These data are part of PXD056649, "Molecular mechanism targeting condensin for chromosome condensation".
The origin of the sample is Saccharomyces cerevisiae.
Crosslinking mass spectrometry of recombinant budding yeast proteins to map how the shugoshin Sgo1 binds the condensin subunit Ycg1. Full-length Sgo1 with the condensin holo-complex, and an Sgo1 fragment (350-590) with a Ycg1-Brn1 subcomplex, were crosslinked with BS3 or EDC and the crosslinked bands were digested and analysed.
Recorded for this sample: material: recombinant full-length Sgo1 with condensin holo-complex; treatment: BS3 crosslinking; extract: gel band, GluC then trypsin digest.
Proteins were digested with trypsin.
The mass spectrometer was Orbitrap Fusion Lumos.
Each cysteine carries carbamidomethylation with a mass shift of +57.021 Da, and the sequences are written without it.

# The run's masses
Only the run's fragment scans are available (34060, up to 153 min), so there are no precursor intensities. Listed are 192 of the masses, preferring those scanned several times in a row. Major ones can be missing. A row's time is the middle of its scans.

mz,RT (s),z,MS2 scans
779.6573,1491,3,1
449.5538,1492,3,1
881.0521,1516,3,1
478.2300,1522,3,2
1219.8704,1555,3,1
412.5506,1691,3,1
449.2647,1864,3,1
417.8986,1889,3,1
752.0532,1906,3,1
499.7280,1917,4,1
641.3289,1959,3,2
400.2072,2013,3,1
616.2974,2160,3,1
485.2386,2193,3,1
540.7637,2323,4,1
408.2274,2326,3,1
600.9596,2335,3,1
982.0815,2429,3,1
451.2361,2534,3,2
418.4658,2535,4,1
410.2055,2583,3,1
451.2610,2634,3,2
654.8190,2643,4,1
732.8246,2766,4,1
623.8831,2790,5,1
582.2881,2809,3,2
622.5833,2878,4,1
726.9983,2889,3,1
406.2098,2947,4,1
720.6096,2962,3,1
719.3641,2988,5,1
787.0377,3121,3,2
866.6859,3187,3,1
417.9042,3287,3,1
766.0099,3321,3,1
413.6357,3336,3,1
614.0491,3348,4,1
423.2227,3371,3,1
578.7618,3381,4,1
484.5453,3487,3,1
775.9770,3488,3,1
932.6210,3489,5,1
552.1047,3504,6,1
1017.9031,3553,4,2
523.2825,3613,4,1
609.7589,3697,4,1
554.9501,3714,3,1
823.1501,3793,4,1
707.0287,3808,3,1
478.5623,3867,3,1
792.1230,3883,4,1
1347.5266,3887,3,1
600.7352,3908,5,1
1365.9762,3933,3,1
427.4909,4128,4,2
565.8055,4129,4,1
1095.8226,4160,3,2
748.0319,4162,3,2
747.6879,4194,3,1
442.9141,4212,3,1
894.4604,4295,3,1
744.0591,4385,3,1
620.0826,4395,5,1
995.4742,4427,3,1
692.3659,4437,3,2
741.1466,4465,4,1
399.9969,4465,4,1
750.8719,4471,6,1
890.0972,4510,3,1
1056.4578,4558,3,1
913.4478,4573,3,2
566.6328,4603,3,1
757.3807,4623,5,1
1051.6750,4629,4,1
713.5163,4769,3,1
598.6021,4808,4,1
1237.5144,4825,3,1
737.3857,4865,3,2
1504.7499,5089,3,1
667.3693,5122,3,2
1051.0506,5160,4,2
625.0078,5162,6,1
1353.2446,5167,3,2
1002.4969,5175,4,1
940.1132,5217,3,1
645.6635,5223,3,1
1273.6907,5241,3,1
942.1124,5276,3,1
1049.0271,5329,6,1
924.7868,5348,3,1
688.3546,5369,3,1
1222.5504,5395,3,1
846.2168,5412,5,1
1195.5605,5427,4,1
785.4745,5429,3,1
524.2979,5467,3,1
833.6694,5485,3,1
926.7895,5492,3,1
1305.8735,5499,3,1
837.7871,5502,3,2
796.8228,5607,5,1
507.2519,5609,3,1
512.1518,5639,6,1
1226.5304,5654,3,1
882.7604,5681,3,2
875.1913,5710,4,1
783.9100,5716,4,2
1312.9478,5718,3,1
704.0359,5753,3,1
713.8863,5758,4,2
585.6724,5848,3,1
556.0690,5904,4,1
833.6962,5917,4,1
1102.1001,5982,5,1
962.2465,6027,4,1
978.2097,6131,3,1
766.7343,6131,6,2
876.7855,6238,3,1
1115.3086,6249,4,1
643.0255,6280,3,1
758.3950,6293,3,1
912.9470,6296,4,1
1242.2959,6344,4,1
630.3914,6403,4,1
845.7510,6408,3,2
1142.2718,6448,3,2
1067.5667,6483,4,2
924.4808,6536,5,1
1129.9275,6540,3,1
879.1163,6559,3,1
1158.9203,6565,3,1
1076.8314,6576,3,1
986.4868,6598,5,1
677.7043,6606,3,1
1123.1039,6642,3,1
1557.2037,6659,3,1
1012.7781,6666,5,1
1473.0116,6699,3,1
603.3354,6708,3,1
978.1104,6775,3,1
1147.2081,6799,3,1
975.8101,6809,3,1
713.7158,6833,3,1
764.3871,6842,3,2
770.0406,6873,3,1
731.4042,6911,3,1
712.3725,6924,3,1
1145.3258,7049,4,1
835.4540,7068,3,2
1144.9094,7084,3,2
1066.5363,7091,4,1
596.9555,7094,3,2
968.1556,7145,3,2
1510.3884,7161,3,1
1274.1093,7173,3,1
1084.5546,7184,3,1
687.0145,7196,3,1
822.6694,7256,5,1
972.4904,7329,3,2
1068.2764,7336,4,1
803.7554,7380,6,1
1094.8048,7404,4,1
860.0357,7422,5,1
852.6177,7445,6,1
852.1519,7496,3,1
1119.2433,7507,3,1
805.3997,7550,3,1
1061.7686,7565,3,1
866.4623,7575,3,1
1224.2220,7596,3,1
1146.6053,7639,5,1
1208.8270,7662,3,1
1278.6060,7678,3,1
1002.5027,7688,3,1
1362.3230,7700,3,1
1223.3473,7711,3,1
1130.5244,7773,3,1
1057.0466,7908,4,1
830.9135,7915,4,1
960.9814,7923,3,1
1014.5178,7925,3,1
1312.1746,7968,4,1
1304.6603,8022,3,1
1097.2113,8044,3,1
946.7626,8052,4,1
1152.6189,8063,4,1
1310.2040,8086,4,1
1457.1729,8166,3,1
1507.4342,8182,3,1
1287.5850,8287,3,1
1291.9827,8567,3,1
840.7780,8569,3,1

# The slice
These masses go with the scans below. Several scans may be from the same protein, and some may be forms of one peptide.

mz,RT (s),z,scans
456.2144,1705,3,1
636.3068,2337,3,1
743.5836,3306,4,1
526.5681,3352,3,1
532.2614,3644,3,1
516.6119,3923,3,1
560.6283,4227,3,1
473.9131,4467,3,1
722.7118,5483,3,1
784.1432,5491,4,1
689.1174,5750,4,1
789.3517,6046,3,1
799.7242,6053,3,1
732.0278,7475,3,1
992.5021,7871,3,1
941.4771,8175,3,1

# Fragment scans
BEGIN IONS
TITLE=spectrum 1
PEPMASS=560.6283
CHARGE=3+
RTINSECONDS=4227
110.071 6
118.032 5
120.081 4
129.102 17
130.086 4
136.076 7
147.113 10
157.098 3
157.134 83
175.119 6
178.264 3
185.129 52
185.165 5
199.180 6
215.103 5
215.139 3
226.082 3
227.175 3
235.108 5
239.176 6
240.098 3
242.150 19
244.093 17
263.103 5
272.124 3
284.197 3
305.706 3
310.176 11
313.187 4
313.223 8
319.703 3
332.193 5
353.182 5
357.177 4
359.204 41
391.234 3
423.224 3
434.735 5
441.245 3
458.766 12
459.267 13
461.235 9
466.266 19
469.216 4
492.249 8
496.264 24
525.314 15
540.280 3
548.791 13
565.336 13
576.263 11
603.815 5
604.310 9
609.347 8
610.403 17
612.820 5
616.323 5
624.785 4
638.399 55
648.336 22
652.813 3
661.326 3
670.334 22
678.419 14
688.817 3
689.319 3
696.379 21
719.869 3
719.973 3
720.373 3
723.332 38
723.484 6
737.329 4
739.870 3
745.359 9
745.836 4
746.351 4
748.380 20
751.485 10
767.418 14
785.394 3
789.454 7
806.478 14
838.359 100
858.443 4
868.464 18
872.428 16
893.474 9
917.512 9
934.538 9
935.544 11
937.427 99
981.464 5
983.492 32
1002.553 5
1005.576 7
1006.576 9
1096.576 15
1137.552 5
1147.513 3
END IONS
Annotated peaks:
* 157.134 = a2
* 185.129 = b2
* 359.204 = y3
* 983.492 = y9
* 496.264 = y4
* 670.334 = y12^2
* 696.379 = y6
* 748.380 = y14^2
* 242.150 = b3
* 868.464 = y8
* 1096.576 = y10
* 767.418 = y7
* 548.791 = y10^2
* 604.310 = y11-17^2
* 609.347 = y5
* 492.249 = y9^2
* 110.071 = Imm-H
* 175.119 = y1
* 612.820 = y11^2
* 434.735 = y8^2
* 603.815 = y11-18^2
* 357.177 = internal DQL
* 272.124 = internal GVD
* 540.280 = y10-17^2
* 720.373 = y13^2 iso1
* 719.869 = y13^2
* 739.870 = y14-17^2
* 661.326 = y12-18^2
Potential peptides:
  ALGVDQLDTASIHPSR | 0.99
Source protein: 5'-AMP-activated protein kinase subunit gamma (SNF4, P12904)

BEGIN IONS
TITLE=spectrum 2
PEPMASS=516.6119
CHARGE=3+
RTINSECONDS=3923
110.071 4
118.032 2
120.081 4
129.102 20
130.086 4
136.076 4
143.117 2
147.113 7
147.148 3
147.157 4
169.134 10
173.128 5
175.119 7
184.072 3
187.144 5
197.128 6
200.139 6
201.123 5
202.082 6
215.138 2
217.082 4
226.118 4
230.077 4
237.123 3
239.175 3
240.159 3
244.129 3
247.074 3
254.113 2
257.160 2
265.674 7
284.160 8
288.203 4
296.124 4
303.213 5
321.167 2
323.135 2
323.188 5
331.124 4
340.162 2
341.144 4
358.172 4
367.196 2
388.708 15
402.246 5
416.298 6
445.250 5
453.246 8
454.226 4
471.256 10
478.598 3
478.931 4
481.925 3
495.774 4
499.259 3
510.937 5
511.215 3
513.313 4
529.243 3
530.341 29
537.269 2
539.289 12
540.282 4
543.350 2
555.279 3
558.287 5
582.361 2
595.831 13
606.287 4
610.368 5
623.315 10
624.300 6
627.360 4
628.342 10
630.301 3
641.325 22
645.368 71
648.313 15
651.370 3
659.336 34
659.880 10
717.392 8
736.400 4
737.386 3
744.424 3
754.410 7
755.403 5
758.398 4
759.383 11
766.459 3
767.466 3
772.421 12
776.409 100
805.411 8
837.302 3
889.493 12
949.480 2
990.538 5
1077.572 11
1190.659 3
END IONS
Annotated peaks:
* 776.409 = y6
* 645.368 = y5
* 659.336 = b6
* 530.341 = y4
* 641.325 = b6-18
* 129.102 = y1-18
* 388.708 = y6^2
* 595.831 = y10^2
* 772.421 = b7
* 539.289 = y9^2
* 889.493 = y7
* 759.383 = y6-17
* 1077.572 = y9
* 628.342 = y5-17
* 623.315 = b11^2
* 471.256 = b4
* 659.880 = y11^2
* 453.246 = b4-18
* 717.392 = y12^2
* 265.674 = y4^2
* 754.410 = b7-18
* 147.113 = y1
* 416.298 = y3
* 202.082 = a2
* 197.128 = internal TI-18
* 200.139 = y3-17^2
* 445.250 = y7^2
* 558.287 = b5
* 323.188 = y5^2
* 201.123 = internal LS
* 187.144 = internal TI-28
* 990.538 = y8
* 173.128 = internal LS-28
* 303.213 = y2
* 510.937 = precursor-17^3
* 358.172 = b3
* 513.313 = y4-17
* 758.398 = y6-18
* 478.931 = y12^3 iso1
* 230.077 = b2
* 454.226 = b4-17
* 627.360 = y5-18
* 341.144 = b3-17
* 130.086 = y1-17
* 495.774 = y8^2
* 540.282 = b5-18
* 478.598 = y12^3
* 1190.659 = y10
* 247.074 = internal MD
* 244.129 = internal DK
* 651.370 = y11-17^2
* 499.259 = internal DNIR
* 744.424 = a7
* 215.138 = internal TI
* 257.160 = y4-17^2
* 321.167 = b6-18^2
* 340.162 = b3-18
Potential peptides:
  NDKLSTIMDNIRK | 0.99
Source protein: 5'-AMP-activated protein kinase subunit gamma (SNF4, P12904)

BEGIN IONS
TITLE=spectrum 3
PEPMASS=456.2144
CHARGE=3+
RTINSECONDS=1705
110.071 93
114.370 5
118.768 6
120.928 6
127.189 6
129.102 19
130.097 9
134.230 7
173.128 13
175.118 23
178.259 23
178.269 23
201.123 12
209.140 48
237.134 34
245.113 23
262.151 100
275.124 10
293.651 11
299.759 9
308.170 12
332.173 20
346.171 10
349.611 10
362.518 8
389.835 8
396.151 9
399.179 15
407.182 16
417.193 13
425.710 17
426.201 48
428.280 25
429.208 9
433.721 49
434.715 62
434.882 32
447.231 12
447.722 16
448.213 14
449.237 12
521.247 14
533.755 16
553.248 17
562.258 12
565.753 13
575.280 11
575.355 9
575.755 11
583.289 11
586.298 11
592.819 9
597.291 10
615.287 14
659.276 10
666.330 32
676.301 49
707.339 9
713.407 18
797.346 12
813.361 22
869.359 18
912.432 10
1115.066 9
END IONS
Annotated peaks:
* 262.151 = y2
* 110.071 = Imm-H
* 676.301 = y6
* 209.140 = a2
* 237.134 = b2
* 434.882 = precursor-64^3
* 175.118 = y1
* 813.361 = y7
* 553.248 = b10^2
* 533.755 = y10-64^2
* 407.182 = y7^2
* 615.287 = y11^2
* 448.213 = y4
* 565.753 = y10^2
* 308.170 = b3
* 562.258 = y5
* 583.289 = y11-64^2
* 346.171 = b6^2
* 659.276 = y6-17
* 912.432 = y8
Potential peptides:
  HVAM(ox)VHNNADSR | 0.99
Source protein: Zinc finger protein RME1 (RME1, P32338)

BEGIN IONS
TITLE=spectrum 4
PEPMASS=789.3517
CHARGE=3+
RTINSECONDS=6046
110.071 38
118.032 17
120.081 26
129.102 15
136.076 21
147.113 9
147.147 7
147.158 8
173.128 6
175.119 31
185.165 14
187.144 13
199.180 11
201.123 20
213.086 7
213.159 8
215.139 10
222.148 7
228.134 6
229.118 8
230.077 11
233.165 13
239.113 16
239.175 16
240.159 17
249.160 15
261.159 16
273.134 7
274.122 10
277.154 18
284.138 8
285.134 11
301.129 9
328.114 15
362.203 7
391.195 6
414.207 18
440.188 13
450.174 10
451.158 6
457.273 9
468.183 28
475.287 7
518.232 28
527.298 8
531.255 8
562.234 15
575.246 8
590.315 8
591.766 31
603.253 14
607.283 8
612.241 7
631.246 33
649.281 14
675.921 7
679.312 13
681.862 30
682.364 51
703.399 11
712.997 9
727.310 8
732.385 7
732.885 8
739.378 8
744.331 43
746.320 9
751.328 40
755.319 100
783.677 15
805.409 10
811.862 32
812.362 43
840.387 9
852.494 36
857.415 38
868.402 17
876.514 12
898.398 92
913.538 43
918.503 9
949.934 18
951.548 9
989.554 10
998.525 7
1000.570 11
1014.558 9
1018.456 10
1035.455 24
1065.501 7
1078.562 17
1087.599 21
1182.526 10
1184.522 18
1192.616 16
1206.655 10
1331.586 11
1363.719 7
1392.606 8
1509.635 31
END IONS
Annotated peaks: nothing assigned
Potential peptides: unassigned

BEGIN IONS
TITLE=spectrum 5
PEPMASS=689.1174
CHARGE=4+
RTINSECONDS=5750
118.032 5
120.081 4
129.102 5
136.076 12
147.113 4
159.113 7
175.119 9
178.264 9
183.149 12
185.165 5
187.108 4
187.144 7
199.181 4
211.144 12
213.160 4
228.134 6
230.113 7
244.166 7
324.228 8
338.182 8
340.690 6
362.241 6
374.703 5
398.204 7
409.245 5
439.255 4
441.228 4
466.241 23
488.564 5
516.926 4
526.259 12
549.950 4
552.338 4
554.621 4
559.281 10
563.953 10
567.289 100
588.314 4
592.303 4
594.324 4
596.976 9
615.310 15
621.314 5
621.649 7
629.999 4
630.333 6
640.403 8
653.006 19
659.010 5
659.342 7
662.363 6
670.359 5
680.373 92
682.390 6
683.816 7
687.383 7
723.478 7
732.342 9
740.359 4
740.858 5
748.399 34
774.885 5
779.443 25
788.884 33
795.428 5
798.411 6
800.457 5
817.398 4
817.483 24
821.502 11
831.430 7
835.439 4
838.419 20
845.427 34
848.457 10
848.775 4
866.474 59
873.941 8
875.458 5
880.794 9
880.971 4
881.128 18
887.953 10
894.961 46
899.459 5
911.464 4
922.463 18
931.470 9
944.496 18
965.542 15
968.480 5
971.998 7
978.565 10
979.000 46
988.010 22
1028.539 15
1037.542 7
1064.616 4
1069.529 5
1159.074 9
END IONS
Annotated peaks:
* 567.289 = y4
* 680.373 = y5
* 866.474 = y7
* 979.000 = b17-18^2
* 894.961 = b15^2
* 845.427 = b14^2
* 788.884 = b13^2
* 779.443 = y6
* 466.241 = y3
* 988.010 = b17^2
* 944.496 = b16^2
* 881.128 = y22^3 iso1
* 1028.539 = b18-18^2
* 965.542 = y8
* 526.259 = b13^3
* 136.076 = Imm-Y
* 211.144 = b2
* 183.149 = a2
* 563.953 = b14^3
* 880.794 = y22^3
* 175.119 = y1
* 596.976 = b15^3
* 1159.074 = y19^2
* 338.182 = y2
* 324.228 = b3
* 230.113 = internal TQ
* 659.342 = b17^3 iso1
* 1037.542 = b18^2
* 159.113 = internal VS-28
* 340.690 = y5^2
* 662.363 = y5-18
* 630.333 = b16^3 iso1
* 800.457 = y13^2
* 185.165 = internal IV-28
* 659.010 = b17^3
* 795.428 = b7
* 439.255 = internal PLID
* 1064.616 = y9
* 629.999 = b16^3
* 213.160 = internal IV
* 187.108 = internal VS
* 552.338 = b5
Potential peptides:
  IPLIDQDEETHREIVVSVLTQYR | 0.99
Source protein: 5'-AMP-activated protein kinase subunit gamma (SNF4, P12904)

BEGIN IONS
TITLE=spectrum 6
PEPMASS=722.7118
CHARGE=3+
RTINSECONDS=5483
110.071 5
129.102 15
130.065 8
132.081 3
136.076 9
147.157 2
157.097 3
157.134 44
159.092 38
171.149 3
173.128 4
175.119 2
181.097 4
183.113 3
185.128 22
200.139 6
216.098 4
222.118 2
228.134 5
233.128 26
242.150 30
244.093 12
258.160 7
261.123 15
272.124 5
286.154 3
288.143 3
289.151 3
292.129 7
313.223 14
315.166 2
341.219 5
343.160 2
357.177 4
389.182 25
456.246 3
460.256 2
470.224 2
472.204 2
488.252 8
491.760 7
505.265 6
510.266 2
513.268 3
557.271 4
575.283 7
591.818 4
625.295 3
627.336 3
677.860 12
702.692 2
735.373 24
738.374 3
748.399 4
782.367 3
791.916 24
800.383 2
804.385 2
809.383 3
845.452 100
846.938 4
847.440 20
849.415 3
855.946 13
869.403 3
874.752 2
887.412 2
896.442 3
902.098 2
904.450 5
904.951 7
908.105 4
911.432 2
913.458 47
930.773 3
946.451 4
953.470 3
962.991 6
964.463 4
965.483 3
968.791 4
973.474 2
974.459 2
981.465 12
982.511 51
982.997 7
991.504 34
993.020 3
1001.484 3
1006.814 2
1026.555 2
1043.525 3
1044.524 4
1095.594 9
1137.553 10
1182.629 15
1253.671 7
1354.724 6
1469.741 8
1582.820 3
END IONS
Relative to scan 1, this peptide measures about 486.25 Da heavier. The peaks in common include that scan's b2 and b3. Moved by the same mass: that scan's y3 to 845.452 (y7 here), y4 to 982.511 (y8 here), y5 to 1095.594 (y9 here), y6 to 1182.629 (y10 here), y7 to 1253.671 (y11 here).
Annotated peaks:
* 845.452 = y7
* 982.511 = y8
* 913.458 = b9
* 157.134 = a2
* 991.504 = y18^2
* 242.150 = b3
* 735.373 = y13^2
* 791.916 = y14^2
* 185.128 = b2
* 1182.629 = y10
* 129.102 = internal GV-28
* 313.223 = a4
* 855.946 = y15^2
* 677.860 = y12^2
* 244.093 = internal DQ
* 1095.594 = y9
* 1469.741 = y13
* 491.760 = y8^2
* 1253.671 = y11
* 982.997 = y18-17^2
* 904.951 = y16-17^2
* 505.265 = y4
* 1354.724 = y12
* 962.991 = y17^2
* 904.450 = y16-18^2
* 110.071 = Imm-H
* 272.124 = internal GVD
* 341.219 = b4
* 591.818 = y10^2
* 357.177 = internal DQL
* 748.399 = y6
* 216.098 = internal DQ-28
* 846.938 = y15-18^2
* 1582.820 = y14
* 157.097 = internal GV
* 965.483 = y8-17
* 627.336 = y11^2
* 896.442 = b9-17
* 456.246 = b5
* 472.204 = internal DQLD
* 343.160 = internal VDQ
Potential peptides:
  ALGVDQLDTASIHPSRPLFE | 0.99
Source protein: 5'-AMP-activated protein kinase subunit gamma (SNF4, P12904)

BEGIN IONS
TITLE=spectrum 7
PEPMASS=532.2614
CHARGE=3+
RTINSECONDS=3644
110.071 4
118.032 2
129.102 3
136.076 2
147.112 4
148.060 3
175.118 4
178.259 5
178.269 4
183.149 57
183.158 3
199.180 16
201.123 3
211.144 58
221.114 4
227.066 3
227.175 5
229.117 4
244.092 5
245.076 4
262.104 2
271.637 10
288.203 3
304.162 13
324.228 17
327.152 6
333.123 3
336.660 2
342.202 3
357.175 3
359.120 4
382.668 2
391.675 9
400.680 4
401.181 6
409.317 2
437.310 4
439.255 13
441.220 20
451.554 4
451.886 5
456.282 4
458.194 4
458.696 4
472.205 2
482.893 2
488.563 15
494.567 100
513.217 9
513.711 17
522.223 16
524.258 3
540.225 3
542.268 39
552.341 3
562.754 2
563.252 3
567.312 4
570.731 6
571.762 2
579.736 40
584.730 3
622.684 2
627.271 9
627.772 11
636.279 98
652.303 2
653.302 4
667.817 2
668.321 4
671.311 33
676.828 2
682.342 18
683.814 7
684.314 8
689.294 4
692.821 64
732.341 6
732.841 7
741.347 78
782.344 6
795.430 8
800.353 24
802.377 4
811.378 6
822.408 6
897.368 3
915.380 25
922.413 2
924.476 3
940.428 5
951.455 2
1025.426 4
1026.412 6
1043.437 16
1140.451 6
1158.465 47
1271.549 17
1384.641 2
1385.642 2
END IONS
Relative to scan 5, this peptide measures about 1158.68 Da lighter. The peaks in common include that scan's b2, b3, b5 and b7. Moved by the same mass, divided by the ion's charge: that scan's y13^2 to 221.114 (y3^2 here), y19^2 to 579.736 (y9^2 here), y22^3 to 494.567 (y12^3 here).
Annotated peaks:
* 494.567 = y12^3
* 636.279 = y10^2
* 741.347 = y12^2
* 692.821 = y11^2
* 211.144 = b2
* 183.149 = a2
* 1158.465 = y9
* 579.736 = y9^2
* 542.268 = y4
* 671.311 = y5
* 915.380 = y7
* 800.353 = y6
* 441.220 = y3
* 682.342 = internal PLIDQD
* 513.711 = y8-17^2
* 324.228 = b3
* 1271.549 = y10
* 1043.437 = y8
* 199.180 = internal LI-28
* 522.223 = y8^2
* 439.255 = internal PLID
* 304.162 = y2
* 627.772 = y10-18^2 iso1
* 271.637 = y4^2
* 391.675 = y6-18^2
* 627.271 = y10-18^2
* 513.217 = y8-18^2
* 795.430 = b7
* 684.314 = y11-17^2
* 732.841 = y12-18^2 iso1
* 683.814 = y11-18^2
* 732.341 = y12-18^2
* 1026.412 = y8-17
* 327.152 = y5-18^2
* 570.731 = y9-18^2
* 782.344 = y6-18
* 1140.451 = y9-18
* 244.092 = internal DQ
* 227.175 = internal LI
* 245.076 = internal DE
* 1025.426 = y8-18
* 567.312 = internal PLIDQ
* 458.696 = y7^2 iso1
* 653.302 = y5-18
* 359.120 = internal DQD
* 400.680 = y6^2
* 110.071 = Imm-H
* 458.194 = y7^2
* 229.117 = internal ID
* 221.114 = y3^2
* 437.310 = b4
* 201.123 = internal ID-28
* 924.476 = b8
* 897.368 = y7-18
* 357.175 = internal IDQ
* 342.202 = internal LID
* 148.060 = y1
* 552.341 = b5
* 227.066 = internal DE-18
* 524.258 = y4-18
* 472.205 = internal IDQD
* 1385.642 = y11 iso1
* 409.317 = a4
* 1384.641 = y11
Potential peptides:
  IPLIDQDEETHRE | 0.99
Source protein: 5'-AMP-activated protein kinase subunit gamma (SNF4, P12904)

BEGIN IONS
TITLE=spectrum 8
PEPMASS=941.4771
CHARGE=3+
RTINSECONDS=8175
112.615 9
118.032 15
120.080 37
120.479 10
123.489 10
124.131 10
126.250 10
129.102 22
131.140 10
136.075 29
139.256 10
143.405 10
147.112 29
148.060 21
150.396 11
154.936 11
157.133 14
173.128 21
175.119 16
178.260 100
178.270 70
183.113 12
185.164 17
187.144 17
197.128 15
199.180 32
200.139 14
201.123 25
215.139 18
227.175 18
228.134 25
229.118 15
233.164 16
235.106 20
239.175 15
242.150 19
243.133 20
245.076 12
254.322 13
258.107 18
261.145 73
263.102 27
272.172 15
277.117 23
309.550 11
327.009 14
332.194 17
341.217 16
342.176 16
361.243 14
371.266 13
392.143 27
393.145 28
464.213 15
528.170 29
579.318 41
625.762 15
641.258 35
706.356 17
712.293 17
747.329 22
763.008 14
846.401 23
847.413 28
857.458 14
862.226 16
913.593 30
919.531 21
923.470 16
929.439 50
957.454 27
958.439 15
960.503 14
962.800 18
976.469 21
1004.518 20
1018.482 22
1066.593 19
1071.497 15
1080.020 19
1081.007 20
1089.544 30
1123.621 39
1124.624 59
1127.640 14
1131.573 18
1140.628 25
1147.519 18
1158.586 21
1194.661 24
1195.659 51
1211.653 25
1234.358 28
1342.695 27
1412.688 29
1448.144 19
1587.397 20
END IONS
Annotated peaks: nothing assigned
Potential peptides: unknown

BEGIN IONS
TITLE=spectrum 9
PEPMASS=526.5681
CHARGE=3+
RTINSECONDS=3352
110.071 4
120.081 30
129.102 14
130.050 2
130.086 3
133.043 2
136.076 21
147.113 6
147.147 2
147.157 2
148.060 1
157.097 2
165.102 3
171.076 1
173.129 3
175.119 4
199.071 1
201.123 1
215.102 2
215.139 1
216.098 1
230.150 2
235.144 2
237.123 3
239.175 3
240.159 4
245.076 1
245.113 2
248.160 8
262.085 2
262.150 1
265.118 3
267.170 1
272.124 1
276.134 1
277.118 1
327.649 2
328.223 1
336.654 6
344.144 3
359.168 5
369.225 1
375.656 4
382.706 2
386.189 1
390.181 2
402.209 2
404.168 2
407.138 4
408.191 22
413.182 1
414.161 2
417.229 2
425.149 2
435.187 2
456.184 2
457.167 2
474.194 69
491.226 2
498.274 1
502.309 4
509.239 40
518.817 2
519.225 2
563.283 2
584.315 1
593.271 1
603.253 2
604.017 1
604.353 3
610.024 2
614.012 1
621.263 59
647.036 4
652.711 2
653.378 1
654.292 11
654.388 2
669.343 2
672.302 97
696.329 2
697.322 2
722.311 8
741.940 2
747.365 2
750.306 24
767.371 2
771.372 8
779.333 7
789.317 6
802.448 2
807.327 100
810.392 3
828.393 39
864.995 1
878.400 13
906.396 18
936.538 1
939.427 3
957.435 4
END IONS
Annotated peaks:
* 807.327 = b7
* 672.302 = y5
* 474.194 = b4
* 621.263 = b5
* 509.239 = y4
* 828.393 = y7
* 120.081 = Imm-F
* 750.306 = b6
* 408.191 = y3
* 136.076 = Imm-Y
* 906.396 = b8
* 129.102 = y1-18
* 878.400 = a8
* 654.292 = y5-18
* 722.311 = a6
* 248.160 = y2
* 771.372 = y6
* 779.333 = a7
* 789.317 = b7-18
* 147.113 = y1
* 336.654 = y5^2
* 359.168 = b3
* 375.656 = b6^2
* 407.138 = internal YTC-18
* 957.435 = y8
* 265.118 = internal YT
* 939.427 = y8-18
* 237.123 = internal YT-28
* 130.086 = y1-17
* 262.085 = internal TC
* 491.226 = y4-18
* 133.043 = Imm-C(cam)
* 457.167 = b4-17
* 230.150 = y2-18
* 456.184 = b4-18
* 390.181 = y3-18
* 425.149 = internal YTC
* 603.253 = b5-18
* 157.097 = internal GV
* 404.168 = b7^2
* 327.649 = y5-18^2
* 593.271 = a5
* 277.118 = internal FE
* 386.189 = y6^2
Potential peptides:
  RSDDFEGVYTCTK | 0.99
Source protein: 5'-AMP-activated protein kinase subunit gamma (SNF4, P12904)

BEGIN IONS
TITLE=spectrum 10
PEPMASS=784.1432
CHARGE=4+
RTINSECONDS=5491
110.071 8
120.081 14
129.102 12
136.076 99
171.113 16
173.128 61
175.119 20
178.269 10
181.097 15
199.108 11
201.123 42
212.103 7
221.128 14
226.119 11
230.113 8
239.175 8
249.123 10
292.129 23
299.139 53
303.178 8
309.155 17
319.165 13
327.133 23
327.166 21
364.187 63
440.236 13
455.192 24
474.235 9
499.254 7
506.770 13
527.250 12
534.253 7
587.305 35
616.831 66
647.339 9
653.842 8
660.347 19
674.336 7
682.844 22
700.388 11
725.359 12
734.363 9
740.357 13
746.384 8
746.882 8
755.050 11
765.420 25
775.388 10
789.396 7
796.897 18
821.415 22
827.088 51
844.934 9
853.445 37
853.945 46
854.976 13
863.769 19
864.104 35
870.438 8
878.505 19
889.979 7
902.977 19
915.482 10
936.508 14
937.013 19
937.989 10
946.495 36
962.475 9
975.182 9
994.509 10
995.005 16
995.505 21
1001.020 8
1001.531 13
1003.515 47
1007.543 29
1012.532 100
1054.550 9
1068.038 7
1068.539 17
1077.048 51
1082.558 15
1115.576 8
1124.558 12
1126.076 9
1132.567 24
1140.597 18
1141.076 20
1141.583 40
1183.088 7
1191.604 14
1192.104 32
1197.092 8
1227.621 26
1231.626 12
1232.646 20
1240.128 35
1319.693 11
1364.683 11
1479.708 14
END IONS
Annotated peaks:
* 1012.532 = y8
* 136.076 = Imm-Y
* 364.187 = b3
* 173.128 = a2
* 299.139 = internal YY-28
* 827.088 = y21^3
* 1077.048 = y18^2
* 1003.515 = y17^2
* 853.945 = y14^2 iso1
* 201.123 = b2
* 1141.583 = y19^2 iso1
* 853.445 = y14^2
* 946.495 = y16^2
* 587.305 = y4
* 1240.128 = y21^2
* 1192.104 = y20^2 iso1
* 1227.621 = y10
* 455.192 = internal YYQ
* 1132.567 = y19-17^2
* 327.133 = internal YY
* 292.129 = internal YQ
* 682.844 = y11^2
* 995.505 = y8-17
* 327.166 = internal QPT
* 1141.076 = y19^2
* 175.119 = y1
* 902.977 = y15^2
* 796.897 = y13^2
* 1140.597 = y9
* 1068.539 = y18-17^2
* 309.155 = internal QPT-18
* 171.113 = internal PT-28
* 995.005 = y17-17^2
* 181.097 = internal PT-18
* 1191.604 = y20^2
* 120.081 = Imm-F
* 1479.708 = y12
* 440.236 = y3
* 740.357 = y12^2
* 506.770 = y8^2
* 527.250 = b4
* 1364.683 = y11
* 199.108 = internal PT
* 700.388 = y5
* 226.119 = internal QP
* 915.482 = y7
* 844.934 = y14-17^2
* 474.235 = internal PTQF
* 230.113 = internal TQ
* 303.178 = y2
* 110.071 = Imm-H
* 1183.088 = y20-17^2
* 499.254 = a4
* 212.103 = internal PN
* 674.336 = y11-17^2
* 1068.038 = y18-18^2
Potential peptides:
  SIYYQPTQFNSVLIDHSQPNTIFHQR | 0.99
Source protein: PAB1-binding protein 2 (PBP2, P38151)

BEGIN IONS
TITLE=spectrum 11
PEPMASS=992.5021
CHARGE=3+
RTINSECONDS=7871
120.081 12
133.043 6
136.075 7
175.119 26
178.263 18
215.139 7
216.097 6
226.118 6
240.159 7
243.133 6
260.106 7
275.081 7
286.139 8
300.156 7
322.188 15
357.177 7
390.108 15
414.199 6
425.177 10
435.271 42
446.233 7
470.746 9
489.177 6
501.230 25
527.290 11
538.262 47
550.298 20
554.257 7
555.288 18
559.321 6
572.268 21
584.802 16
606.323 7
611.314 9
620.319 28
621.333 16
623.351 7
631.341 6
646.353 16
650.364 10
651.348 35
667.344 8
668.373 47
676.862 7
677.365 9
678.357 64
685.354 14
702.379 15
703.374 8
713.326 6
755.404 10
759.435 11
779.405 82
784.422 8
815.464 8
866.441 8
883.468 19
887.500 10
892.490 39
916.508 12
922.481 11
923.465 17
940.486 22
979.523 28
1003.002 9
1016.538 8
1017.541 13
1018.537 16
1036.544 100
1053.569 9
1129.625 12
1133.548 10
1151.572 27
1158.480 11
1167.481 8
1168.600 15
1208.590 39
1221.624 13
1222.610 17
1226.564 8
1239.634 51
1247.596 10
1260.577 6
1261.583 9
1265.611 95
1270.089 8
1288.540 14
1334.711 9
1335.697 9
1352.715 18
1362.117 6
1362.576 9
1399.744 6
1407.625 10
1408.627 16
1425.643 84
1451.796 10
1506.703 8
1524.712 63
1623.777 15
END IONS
Annotated peaks:
* 1036.544 = y10
* 1265.611 = y13
* 1425.643 = y14
* 779.405 = y7
* 678.357 = y6
* 1524.712 = y15
* 1239.634 = b13
* 668.373 = b7
* 538.262 = b6-17
* 435.271 = y3
* 892.490 = y8
* 1208.590 = y12
* 651.348 = b7-17
* 979.523 = y9
* 1151.572 = y11
* 175.119 = y1
* 940.486 = b10
* 550.298 = y4
* 883.468 = b9
* 1352.715 = b14
* 555.288 = b6
* 1222.610 = b13-17
* 923.465 = b10-17
* 621.333 = y5
* 1018.537 = y10-18
* 1408.627 = y14-17
* 322.188 = y2
* 1168.600 = b12
* 1623.777 = y16
* 390.108 = internal CGGD
* 1221.624 = b13-18
* 120.081 = Imm-F
* 922.481 = b10-18
* 1451.796 = b15
* 1407.625 = y14-18
* 1247.596 = y13-18
* 755.404 = b8
* 425.177 = b5-17
* 650.364 = b7-18
* 1053.569 = b11
* 1335.697 = b14-17
* 1334.711 = b14-18
* 286.139 = internal GID
* 866.441 = b9-17
* 1506.703 = y15-18
* 260.106 = internal VC
* 300.156 = internal IDA
* 275.081 = internal CGG
* 215.139 = internal LT
* 357.177 = internal GIDA
* 414.199 = internal QGID
* 133.043 = Imm-C(cam)
* 216.097 = internal SQ
* 713.326 = y14^2
Potential peptides:
  QAAGNLISQGIDALVVCGGDGSLTGADLFR | 0.99
Source protein: ATP-dependent 6-phosphofructokinase subunit alpha (PFK1, P16861)

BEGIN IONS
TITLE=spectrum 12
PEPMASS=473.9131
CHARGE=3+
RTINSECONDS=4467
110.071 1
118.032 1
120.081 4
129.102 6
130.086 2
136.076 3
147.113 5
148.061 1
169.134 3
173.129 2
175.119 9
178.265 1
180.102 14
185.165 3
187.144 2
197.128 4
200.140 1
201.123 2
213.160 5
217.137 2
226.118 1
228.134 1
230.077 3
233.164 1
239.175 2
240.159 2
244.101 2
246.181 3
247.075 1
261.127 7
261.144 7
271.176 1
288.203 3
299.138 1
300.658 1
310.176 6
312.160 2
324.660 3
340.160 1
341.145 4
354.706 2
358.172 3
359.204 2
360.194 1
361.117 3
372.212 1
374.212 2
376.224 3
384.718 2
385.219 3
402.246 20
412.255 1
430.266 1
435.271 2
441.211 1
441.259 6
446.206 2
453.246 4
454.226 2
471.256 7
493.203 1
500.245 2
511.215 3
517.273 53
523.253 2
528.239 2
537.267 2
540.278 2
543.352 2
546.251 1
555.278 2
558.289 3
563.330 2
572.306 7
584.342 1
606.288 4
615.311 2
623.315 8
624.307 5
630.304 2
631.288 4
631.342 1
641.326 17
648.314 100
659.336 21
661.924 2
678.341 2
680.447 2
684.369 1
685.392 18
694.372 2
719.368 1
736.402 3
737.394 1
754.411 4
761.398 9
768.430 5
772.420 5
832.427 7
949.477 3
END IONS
Relative to scan 2, this peptide measures about 128.10 Da lighter. Recurring here: scan 2's b2, b3, b4, b5, b6, b7 and b11^2. Shifted by that mass: that scan's y2 to 175.119 (y1 here), y3 to 288.203 (y2 here), y4 to 402.246 (y3 here), y5 to 517.273 (y4 here), y6 to 648.314 (y5 here).
Annotated peaks:
* 648.314 = y5
* 517.273 = y4
* 659.336 = b6
* 402.246 = y3
* 641.326 = b6-18
* 175.119 = y1
* 761.398 = y6
* 623.315 = b11^2
* 471.256 = b4
* 772.420 = b7
* 453.246 = b4-18
* 754.411 = b7-18
* 341.145 = b3-17
* 631.288 = y5-17
* 558.289 = b5
* 230.077 = b2
* 288.203 = y2
* 385.219 = y3-17
* 324.660 = y5^2
* 358.172 = b3
* 361.117 = internal MDN
* 949.477 = y8
* 500.245 = y4-17
* 540.278 = b5-18
* 454.226 = b4-17
* 630.304 = y5-18
* 201.123 = internal LS
* 173.129 = internal LS-28
* 430.266 = internal KLST
* 271.176 = y2-17
* 631.342 = a6
* 247.075 = internal MD
* 228.134 = internal NI
* 200.140 = internal NI-28
* 340.160 = b3-18
Potential peptides:
  NDKLSTIMDNIR | 0.99
Source protein: 5'-AMP-activated protein kinase subunit gamma (SNF4, P12904)

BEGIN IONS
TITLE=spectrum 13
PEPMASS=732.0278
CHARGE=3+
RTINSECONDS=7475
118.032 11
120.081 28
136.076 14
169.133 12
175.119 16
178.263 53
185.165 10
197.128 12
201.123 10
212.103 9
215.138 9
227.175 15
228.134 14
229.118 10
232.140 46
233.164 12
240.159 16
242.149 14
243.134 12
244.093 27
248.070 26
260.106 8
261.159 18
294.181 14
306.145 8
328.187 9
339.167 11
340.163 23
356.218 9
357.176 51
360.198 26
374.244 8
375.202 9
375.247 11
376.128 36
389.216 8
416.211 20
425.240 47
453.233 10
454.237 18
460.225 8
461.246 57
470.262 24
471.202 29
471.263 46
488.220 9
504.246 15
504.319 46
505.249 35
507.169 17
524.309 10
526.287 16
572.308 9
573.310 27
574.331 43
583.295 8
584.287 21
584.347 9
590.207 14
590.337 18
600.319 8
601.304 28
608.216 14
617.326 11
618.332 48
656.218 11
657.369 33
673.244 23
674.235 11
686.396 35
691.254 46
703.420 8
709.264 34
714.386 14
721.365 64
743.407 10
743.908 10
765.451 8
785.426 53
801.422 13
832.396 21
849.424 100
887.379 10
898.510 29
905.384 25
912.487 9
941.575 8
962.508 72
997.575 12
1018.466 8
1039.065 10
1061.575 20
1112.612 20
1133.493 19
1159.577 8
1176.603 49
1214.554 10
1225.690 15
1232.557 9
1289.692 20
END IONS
Annotated peaks:
* 849.424 = y7
* 962.508 = y8
* 721.365 = y6
* 461.246 = y4
* 785.426 = y14-17^2
* 1176.603 = y10
* 425.240 = internal PVID
* 232.140 = y2
* 691.254 = b6-18
* 574.331 = y5
* 376.128 = b3
* 709.264 = b6
* 657.369 = y6-64
* 898.510 = y8-64
* 360.198 = y3
* 248.070 = b2
* 905.384 = b8
* 832.396 = y7-17
* 1289.692 = y11
* 416.211 = y7-18^2
* 1112.612 = y10-64
* 1061.575 = y9
* 1133.493 = b10
* 507.169 = b4
* 175.119 = y1
* 1225.690 = y11-64
* 242.149 = internal IQ
* 608.216 = b5
* 590.207 = b5-18
* 169.133 = internal PV-28
* 997.575 = y9-64
* 197.128 = internal PV
* 524.309 = internal PVIDV
* 743.908 = y13^2 iso1
* 743.407 = y13^2
* 201.123 = internal ID-28
* 1214.554 = b11-18
* 229.118 = internal ID
* 887.379 = b8-18
* 215.138 = internal LT
* 1232.557 = b11
* 328.187 = internal VID
* 1018.466 = b9
* 260.106 = internal QM
* 1159.577 = y10-17
Potential peptides:
  SCQMTTPVIDVIQM(ox)LTQGR | 0.99
Source protein: 5'-AMP-activated protein kinase subunit gamma (SNF4, P12904)

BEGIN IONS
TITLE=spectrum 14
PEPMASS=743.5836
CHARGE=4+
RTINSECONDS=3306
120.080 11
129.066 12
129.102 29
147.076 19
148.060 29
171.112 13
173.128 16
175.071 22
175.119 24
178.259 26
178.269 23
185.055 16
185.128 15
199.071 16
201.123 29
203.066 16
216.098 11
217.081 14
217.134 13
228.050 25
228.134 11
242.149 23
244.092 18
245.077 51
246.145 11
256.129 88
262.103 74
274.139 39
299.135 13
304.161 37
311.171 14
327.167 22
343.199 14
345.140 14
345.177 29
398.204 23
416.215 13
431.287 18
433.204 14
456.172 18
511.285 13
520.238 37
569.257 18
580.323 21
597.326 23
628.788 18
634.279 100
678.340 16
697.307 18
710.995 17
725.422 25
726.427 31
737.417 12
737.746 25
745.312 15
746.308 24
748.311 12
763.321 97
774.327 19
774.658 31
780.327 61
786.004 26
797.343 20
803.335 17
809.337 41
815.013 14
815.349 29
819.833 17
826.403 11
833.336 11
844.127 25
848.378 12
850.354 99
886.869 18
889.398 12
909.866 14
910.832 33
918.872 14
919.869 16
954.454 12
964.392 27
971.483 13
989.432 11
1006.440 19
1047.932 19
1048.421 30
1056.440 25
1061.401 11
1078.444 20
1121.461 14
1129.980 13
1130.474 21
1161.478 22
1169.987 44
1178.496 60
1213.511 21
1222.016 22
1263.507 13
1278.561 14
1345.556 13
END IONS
Annotated peaks:
* 634.279 = y5
* 850.354 = y7
* 763.321 = y6
* 256.129 = b3-18
* 1178.496 = y21^2
* 1169.987 = y21-17^2
* 274.139 = b3
* 520.238 = y4
* 304.161 = y2
* 201.123 = internal LS
* 345.177 = b4
* 815.349 = y22^3 iso1
* 964.392 = y8
* 786.004 = y21^3
* 1056.440 = y19^2
* 175.119 = y1
* 398.204 = b5-18
* 242.149 = internal VAA
* 1222.016 = y22^2
* 327.167 = b4-18
* 175.071 = b2
* 1213.511 = y22-17^2
* 1130.474 = y20^2 iso1
* 1078.444 = y9
* 147.076 = a2
* 1047.932 = y19-17^2
* 244.092 = internal EN
* 173.128 = internal LS-28
* 199.071 = internal SE-18
* 185.128 = internal AL
* 745.312 = y6-18
* 433.204 = y3
* 1121.461 = y20-17^2
* 343.199 = internal AALS
* 217.081 = internal SE
* 1278.561 = y23^2
* 815.013 = y22^3
* 416.215 = b5
* 511.285 = b6-18
* 1129.980 = y20^2
* 171.112 = internal VA
* 1263.507 = y11
* 1061.401 = y9-17
* 216.098 = internal TN
* 833.336 = y7-17
* 246.145 = a3
* 120.080 = Imm-F
Potential peptides:
  SSVAALSPFTNNHHASSGQNNSENSEER | 0.99
Source protein: Retrograde regulation protein 3 (RTG3, P38165)

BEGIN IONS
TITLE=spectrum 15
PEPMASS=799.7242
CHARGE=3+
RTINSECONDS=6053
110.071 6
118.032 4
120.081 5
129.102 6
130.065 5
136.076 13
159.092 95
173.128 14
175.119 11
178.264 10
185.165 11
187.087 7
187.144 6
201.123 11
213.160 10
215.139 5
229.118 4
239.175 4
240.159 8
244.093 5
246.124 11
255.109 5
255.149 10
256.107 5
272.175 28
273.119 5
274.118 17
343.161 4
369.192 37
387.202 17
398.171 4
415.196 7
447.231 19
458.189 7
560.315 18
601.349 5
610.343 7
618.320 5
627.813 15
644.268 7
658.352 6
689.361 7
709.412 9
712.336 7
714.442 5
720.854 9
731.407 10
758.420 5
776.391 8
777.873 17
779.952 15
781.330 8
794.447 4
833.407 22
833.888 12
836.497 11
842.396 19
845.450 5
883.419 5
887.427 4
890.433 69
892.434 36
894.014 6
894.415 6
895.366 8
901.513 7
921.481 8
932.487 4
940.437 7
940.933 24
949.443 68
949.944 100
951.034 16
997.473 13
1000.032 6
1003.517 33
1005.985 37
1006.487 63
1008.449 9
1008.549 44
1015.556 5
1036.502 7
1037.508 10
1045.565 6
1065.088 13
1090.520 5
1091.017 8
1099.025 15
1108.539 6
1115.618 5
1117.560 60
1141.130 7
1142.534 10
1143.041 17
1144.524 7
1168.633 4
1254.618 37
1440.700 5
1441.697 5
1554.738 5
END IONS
Annotated peaks:
* 949.944 = y17^2 iso1
* 159.092 = Imm-W
* 890.433 = y9
* 949.443 = y17^2
* 1006.487 = y18^2 iso1
* 1117.560 = y11
* 1005.985 = y18^2
* 1254.618 = y12
* 369.192 = b3-18
* 1003.517 = y10
* 940.933 = y17-17^2
* 833.407 = y8
* 842.396 = y15^2
* 447.231 = y4
* 560.315 = y5
* 1143.041 = y20^2 iso1
* 777.873 = y14^2
* 274.118 = internal SW
* 387.202 = b3
* 627.813 = y12^2
* 1099.025 = y19^2
* 173.128 = a2
* 997.473 = y18-17^2
* 833.888 = y15-17^2
* 201.123 = b2
* 246.124 = internal SW-28
* 175.119 = y1
* 1142.534 = y20^2
* 720.854 = y13^2
* 1091.017 = y19-17^2 iso1
* 776.391 = y7
* 458.189 = internal DVEN
* 415.196 = internal WID
* 689.361 = y6
* 940.437 = b8-17
* 712.336 = y13-17^2
* 110.071 = Imm-H
* 883.419 = y16-17^2
* 273.119 = internal GTN
* 256.107 = internal SW-18
* 255.109 = internal GTN-18
* 1090.520 = y19-17^2
* 1441.697 = y13 iso1
* 244.093 = internal EN
* 1440.700 = y13
* 1554.738 = y14
* 229.118 = internal ID
* 343.161 = internal VEN
Potential peptides:
  LSWIDVENWHNLGGSEIGTNR | 0.99
Source protein: ATP-dependent 6-phosphofructokinase subunit alpha (PFK1, P16861)

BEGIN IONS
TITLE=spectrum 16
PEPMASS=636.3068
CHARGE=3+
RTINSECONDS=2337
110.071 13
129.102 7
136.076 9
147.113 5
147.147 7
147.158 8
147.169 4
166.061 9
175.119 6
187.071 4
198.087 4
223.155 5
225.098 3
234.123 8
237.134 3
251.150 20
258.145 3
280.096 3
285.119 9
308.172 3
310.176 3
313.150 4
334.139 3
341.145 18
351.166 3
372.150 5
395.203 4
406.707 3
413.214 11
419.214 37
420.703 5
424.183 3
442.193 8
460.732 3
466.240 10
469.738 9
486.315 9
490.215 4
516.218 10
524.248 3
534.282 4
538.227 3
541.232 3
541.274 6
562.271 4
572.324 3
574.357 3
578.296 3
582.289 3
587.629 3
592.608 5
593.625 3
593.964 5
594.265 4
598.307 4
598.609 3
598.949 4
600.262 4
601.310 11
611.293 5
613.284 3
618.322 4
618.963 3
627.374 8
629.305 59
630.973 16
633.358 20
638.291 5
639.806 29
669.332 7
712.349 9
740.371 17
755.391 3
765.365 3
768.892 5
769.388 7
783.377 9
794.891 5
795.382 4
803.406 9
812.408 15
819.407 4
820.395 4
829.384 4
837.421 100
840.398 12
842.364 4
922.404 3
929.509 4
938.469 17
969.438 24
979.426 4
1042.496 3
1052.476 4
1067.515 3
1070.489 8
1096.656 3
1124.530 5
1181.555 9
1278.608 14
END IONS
Annotated peaks:
* 837.421 = y7
* 629.305 = b6
* 419.214 = y7^2
* 639.806 = y12^2
* 969.438 = b10
* 251.150 = b2
* 341.145 = internal PGGE
* 938.469 = y8
* 740.371 = y6
* 812.408 = a9
* 1278.608 = y12
* 110.071 = Imm-H
* 840.398 = b9
* 413.214 = y3
* 601.310 = a6
* 466.240 = b5
* 469.738 = y8^2
* 1181.555 = y11
* 136.076 = Imm-Y
* 783.377 = b8
* 1070.489 = b11
* 442.193 = internal PGGET
* 669.332 = y5
* 129.102 = y1-18
* 541.274 = y4
* 420.703 = b9^2
* 611.293 = b6-18
* 1124.530 = y10
* 147.113 = y1
* 223.155 = a2
* 562.271 = internal PAQQH
* 395.203 = b4
* 819.407 = y7-18
* 1052.476 = b11-18
* 598.949 = y17^3 iso1
* 820.395 = y7-17
* 187.071 = internal GE
* 524.248 = y4-17
* 460.732 = y8-18^2
* 765.365 = b8-18
* 1067.515 = y9
* 258.145 = y2-18
* 1042.496 = a11
* 598.609 = y17^3
* 308.172 = b3
Potential peptides:
  IHGSAYPGGETPAQQHEK | 0.99
Source protein: Retrograde regulation protein 3 (RTG3, P38165)

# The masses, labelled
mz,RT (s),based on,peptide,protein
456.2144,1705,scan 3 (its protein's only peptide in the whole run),HVAM(ox)VHNNADSR,RME1 (rests on one peptide)
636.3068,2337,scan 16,IHGSAYPGGETPAQQHEK,RTG3
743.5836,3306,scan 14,SSVAALSPFTNNHHASSGQNNSENSEER,RTG3
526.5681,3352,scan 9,RSDDFEGVYTCTK,SNF4
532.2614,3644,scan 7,IPLIDQDEETHRE,SNF4
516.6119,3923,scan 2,NDKLSTIMDNIRK,SNF4
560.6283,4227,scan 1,ALGVDQLDTASIHPSR,SNF4
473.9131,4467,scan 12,NDKLSTIMDNIR,SNF4
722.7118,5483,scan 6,ALGVDQLDTASIHPSRPLFE,SNF4
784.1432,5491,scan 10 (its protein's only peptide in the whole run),SIYYQPTQFNSVLIDHSQPNTIFHQR,PBP2 (rests on one peptide)
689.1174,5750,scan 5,IPLIDQDEETHREIVVSVLTQYR,SNF4
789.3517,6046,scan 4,no label,-
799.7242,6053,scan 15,LSWIDVENWHNLGGSEIGTNR,PFK1
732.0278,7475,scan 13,SCQMTTPVIDVIQM(ox)LTQGR,SNF4
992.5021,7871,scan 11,QAAGNLISQGIDALVVCGGDGSLTGADLFR,PFK1
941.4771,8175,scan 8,no label,-

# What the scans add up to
- Scans 1, 2, 5, 6, 7, 9, 12 and 13: 8 peptides of 5'-AMP-activated protein kinase subunit gamma (SNF4, P12904). These scans cover residues 115-134, 147-169, 201-219 and 264-289 of its 322 residues.
- Scans 11 and 15: 2 peptides of ATP-dependent 6-phosphofructokinase subunit alpha (PFK1, P16861). These scans cover residues 290-319 and 645-665 of its 987 residues.
- Scans 14 and 16: 2 peptides of Retrograde regulation protein 3 (RTG3, P38165). These scans cover residues 46-63 and 370-397 of its 486 residues.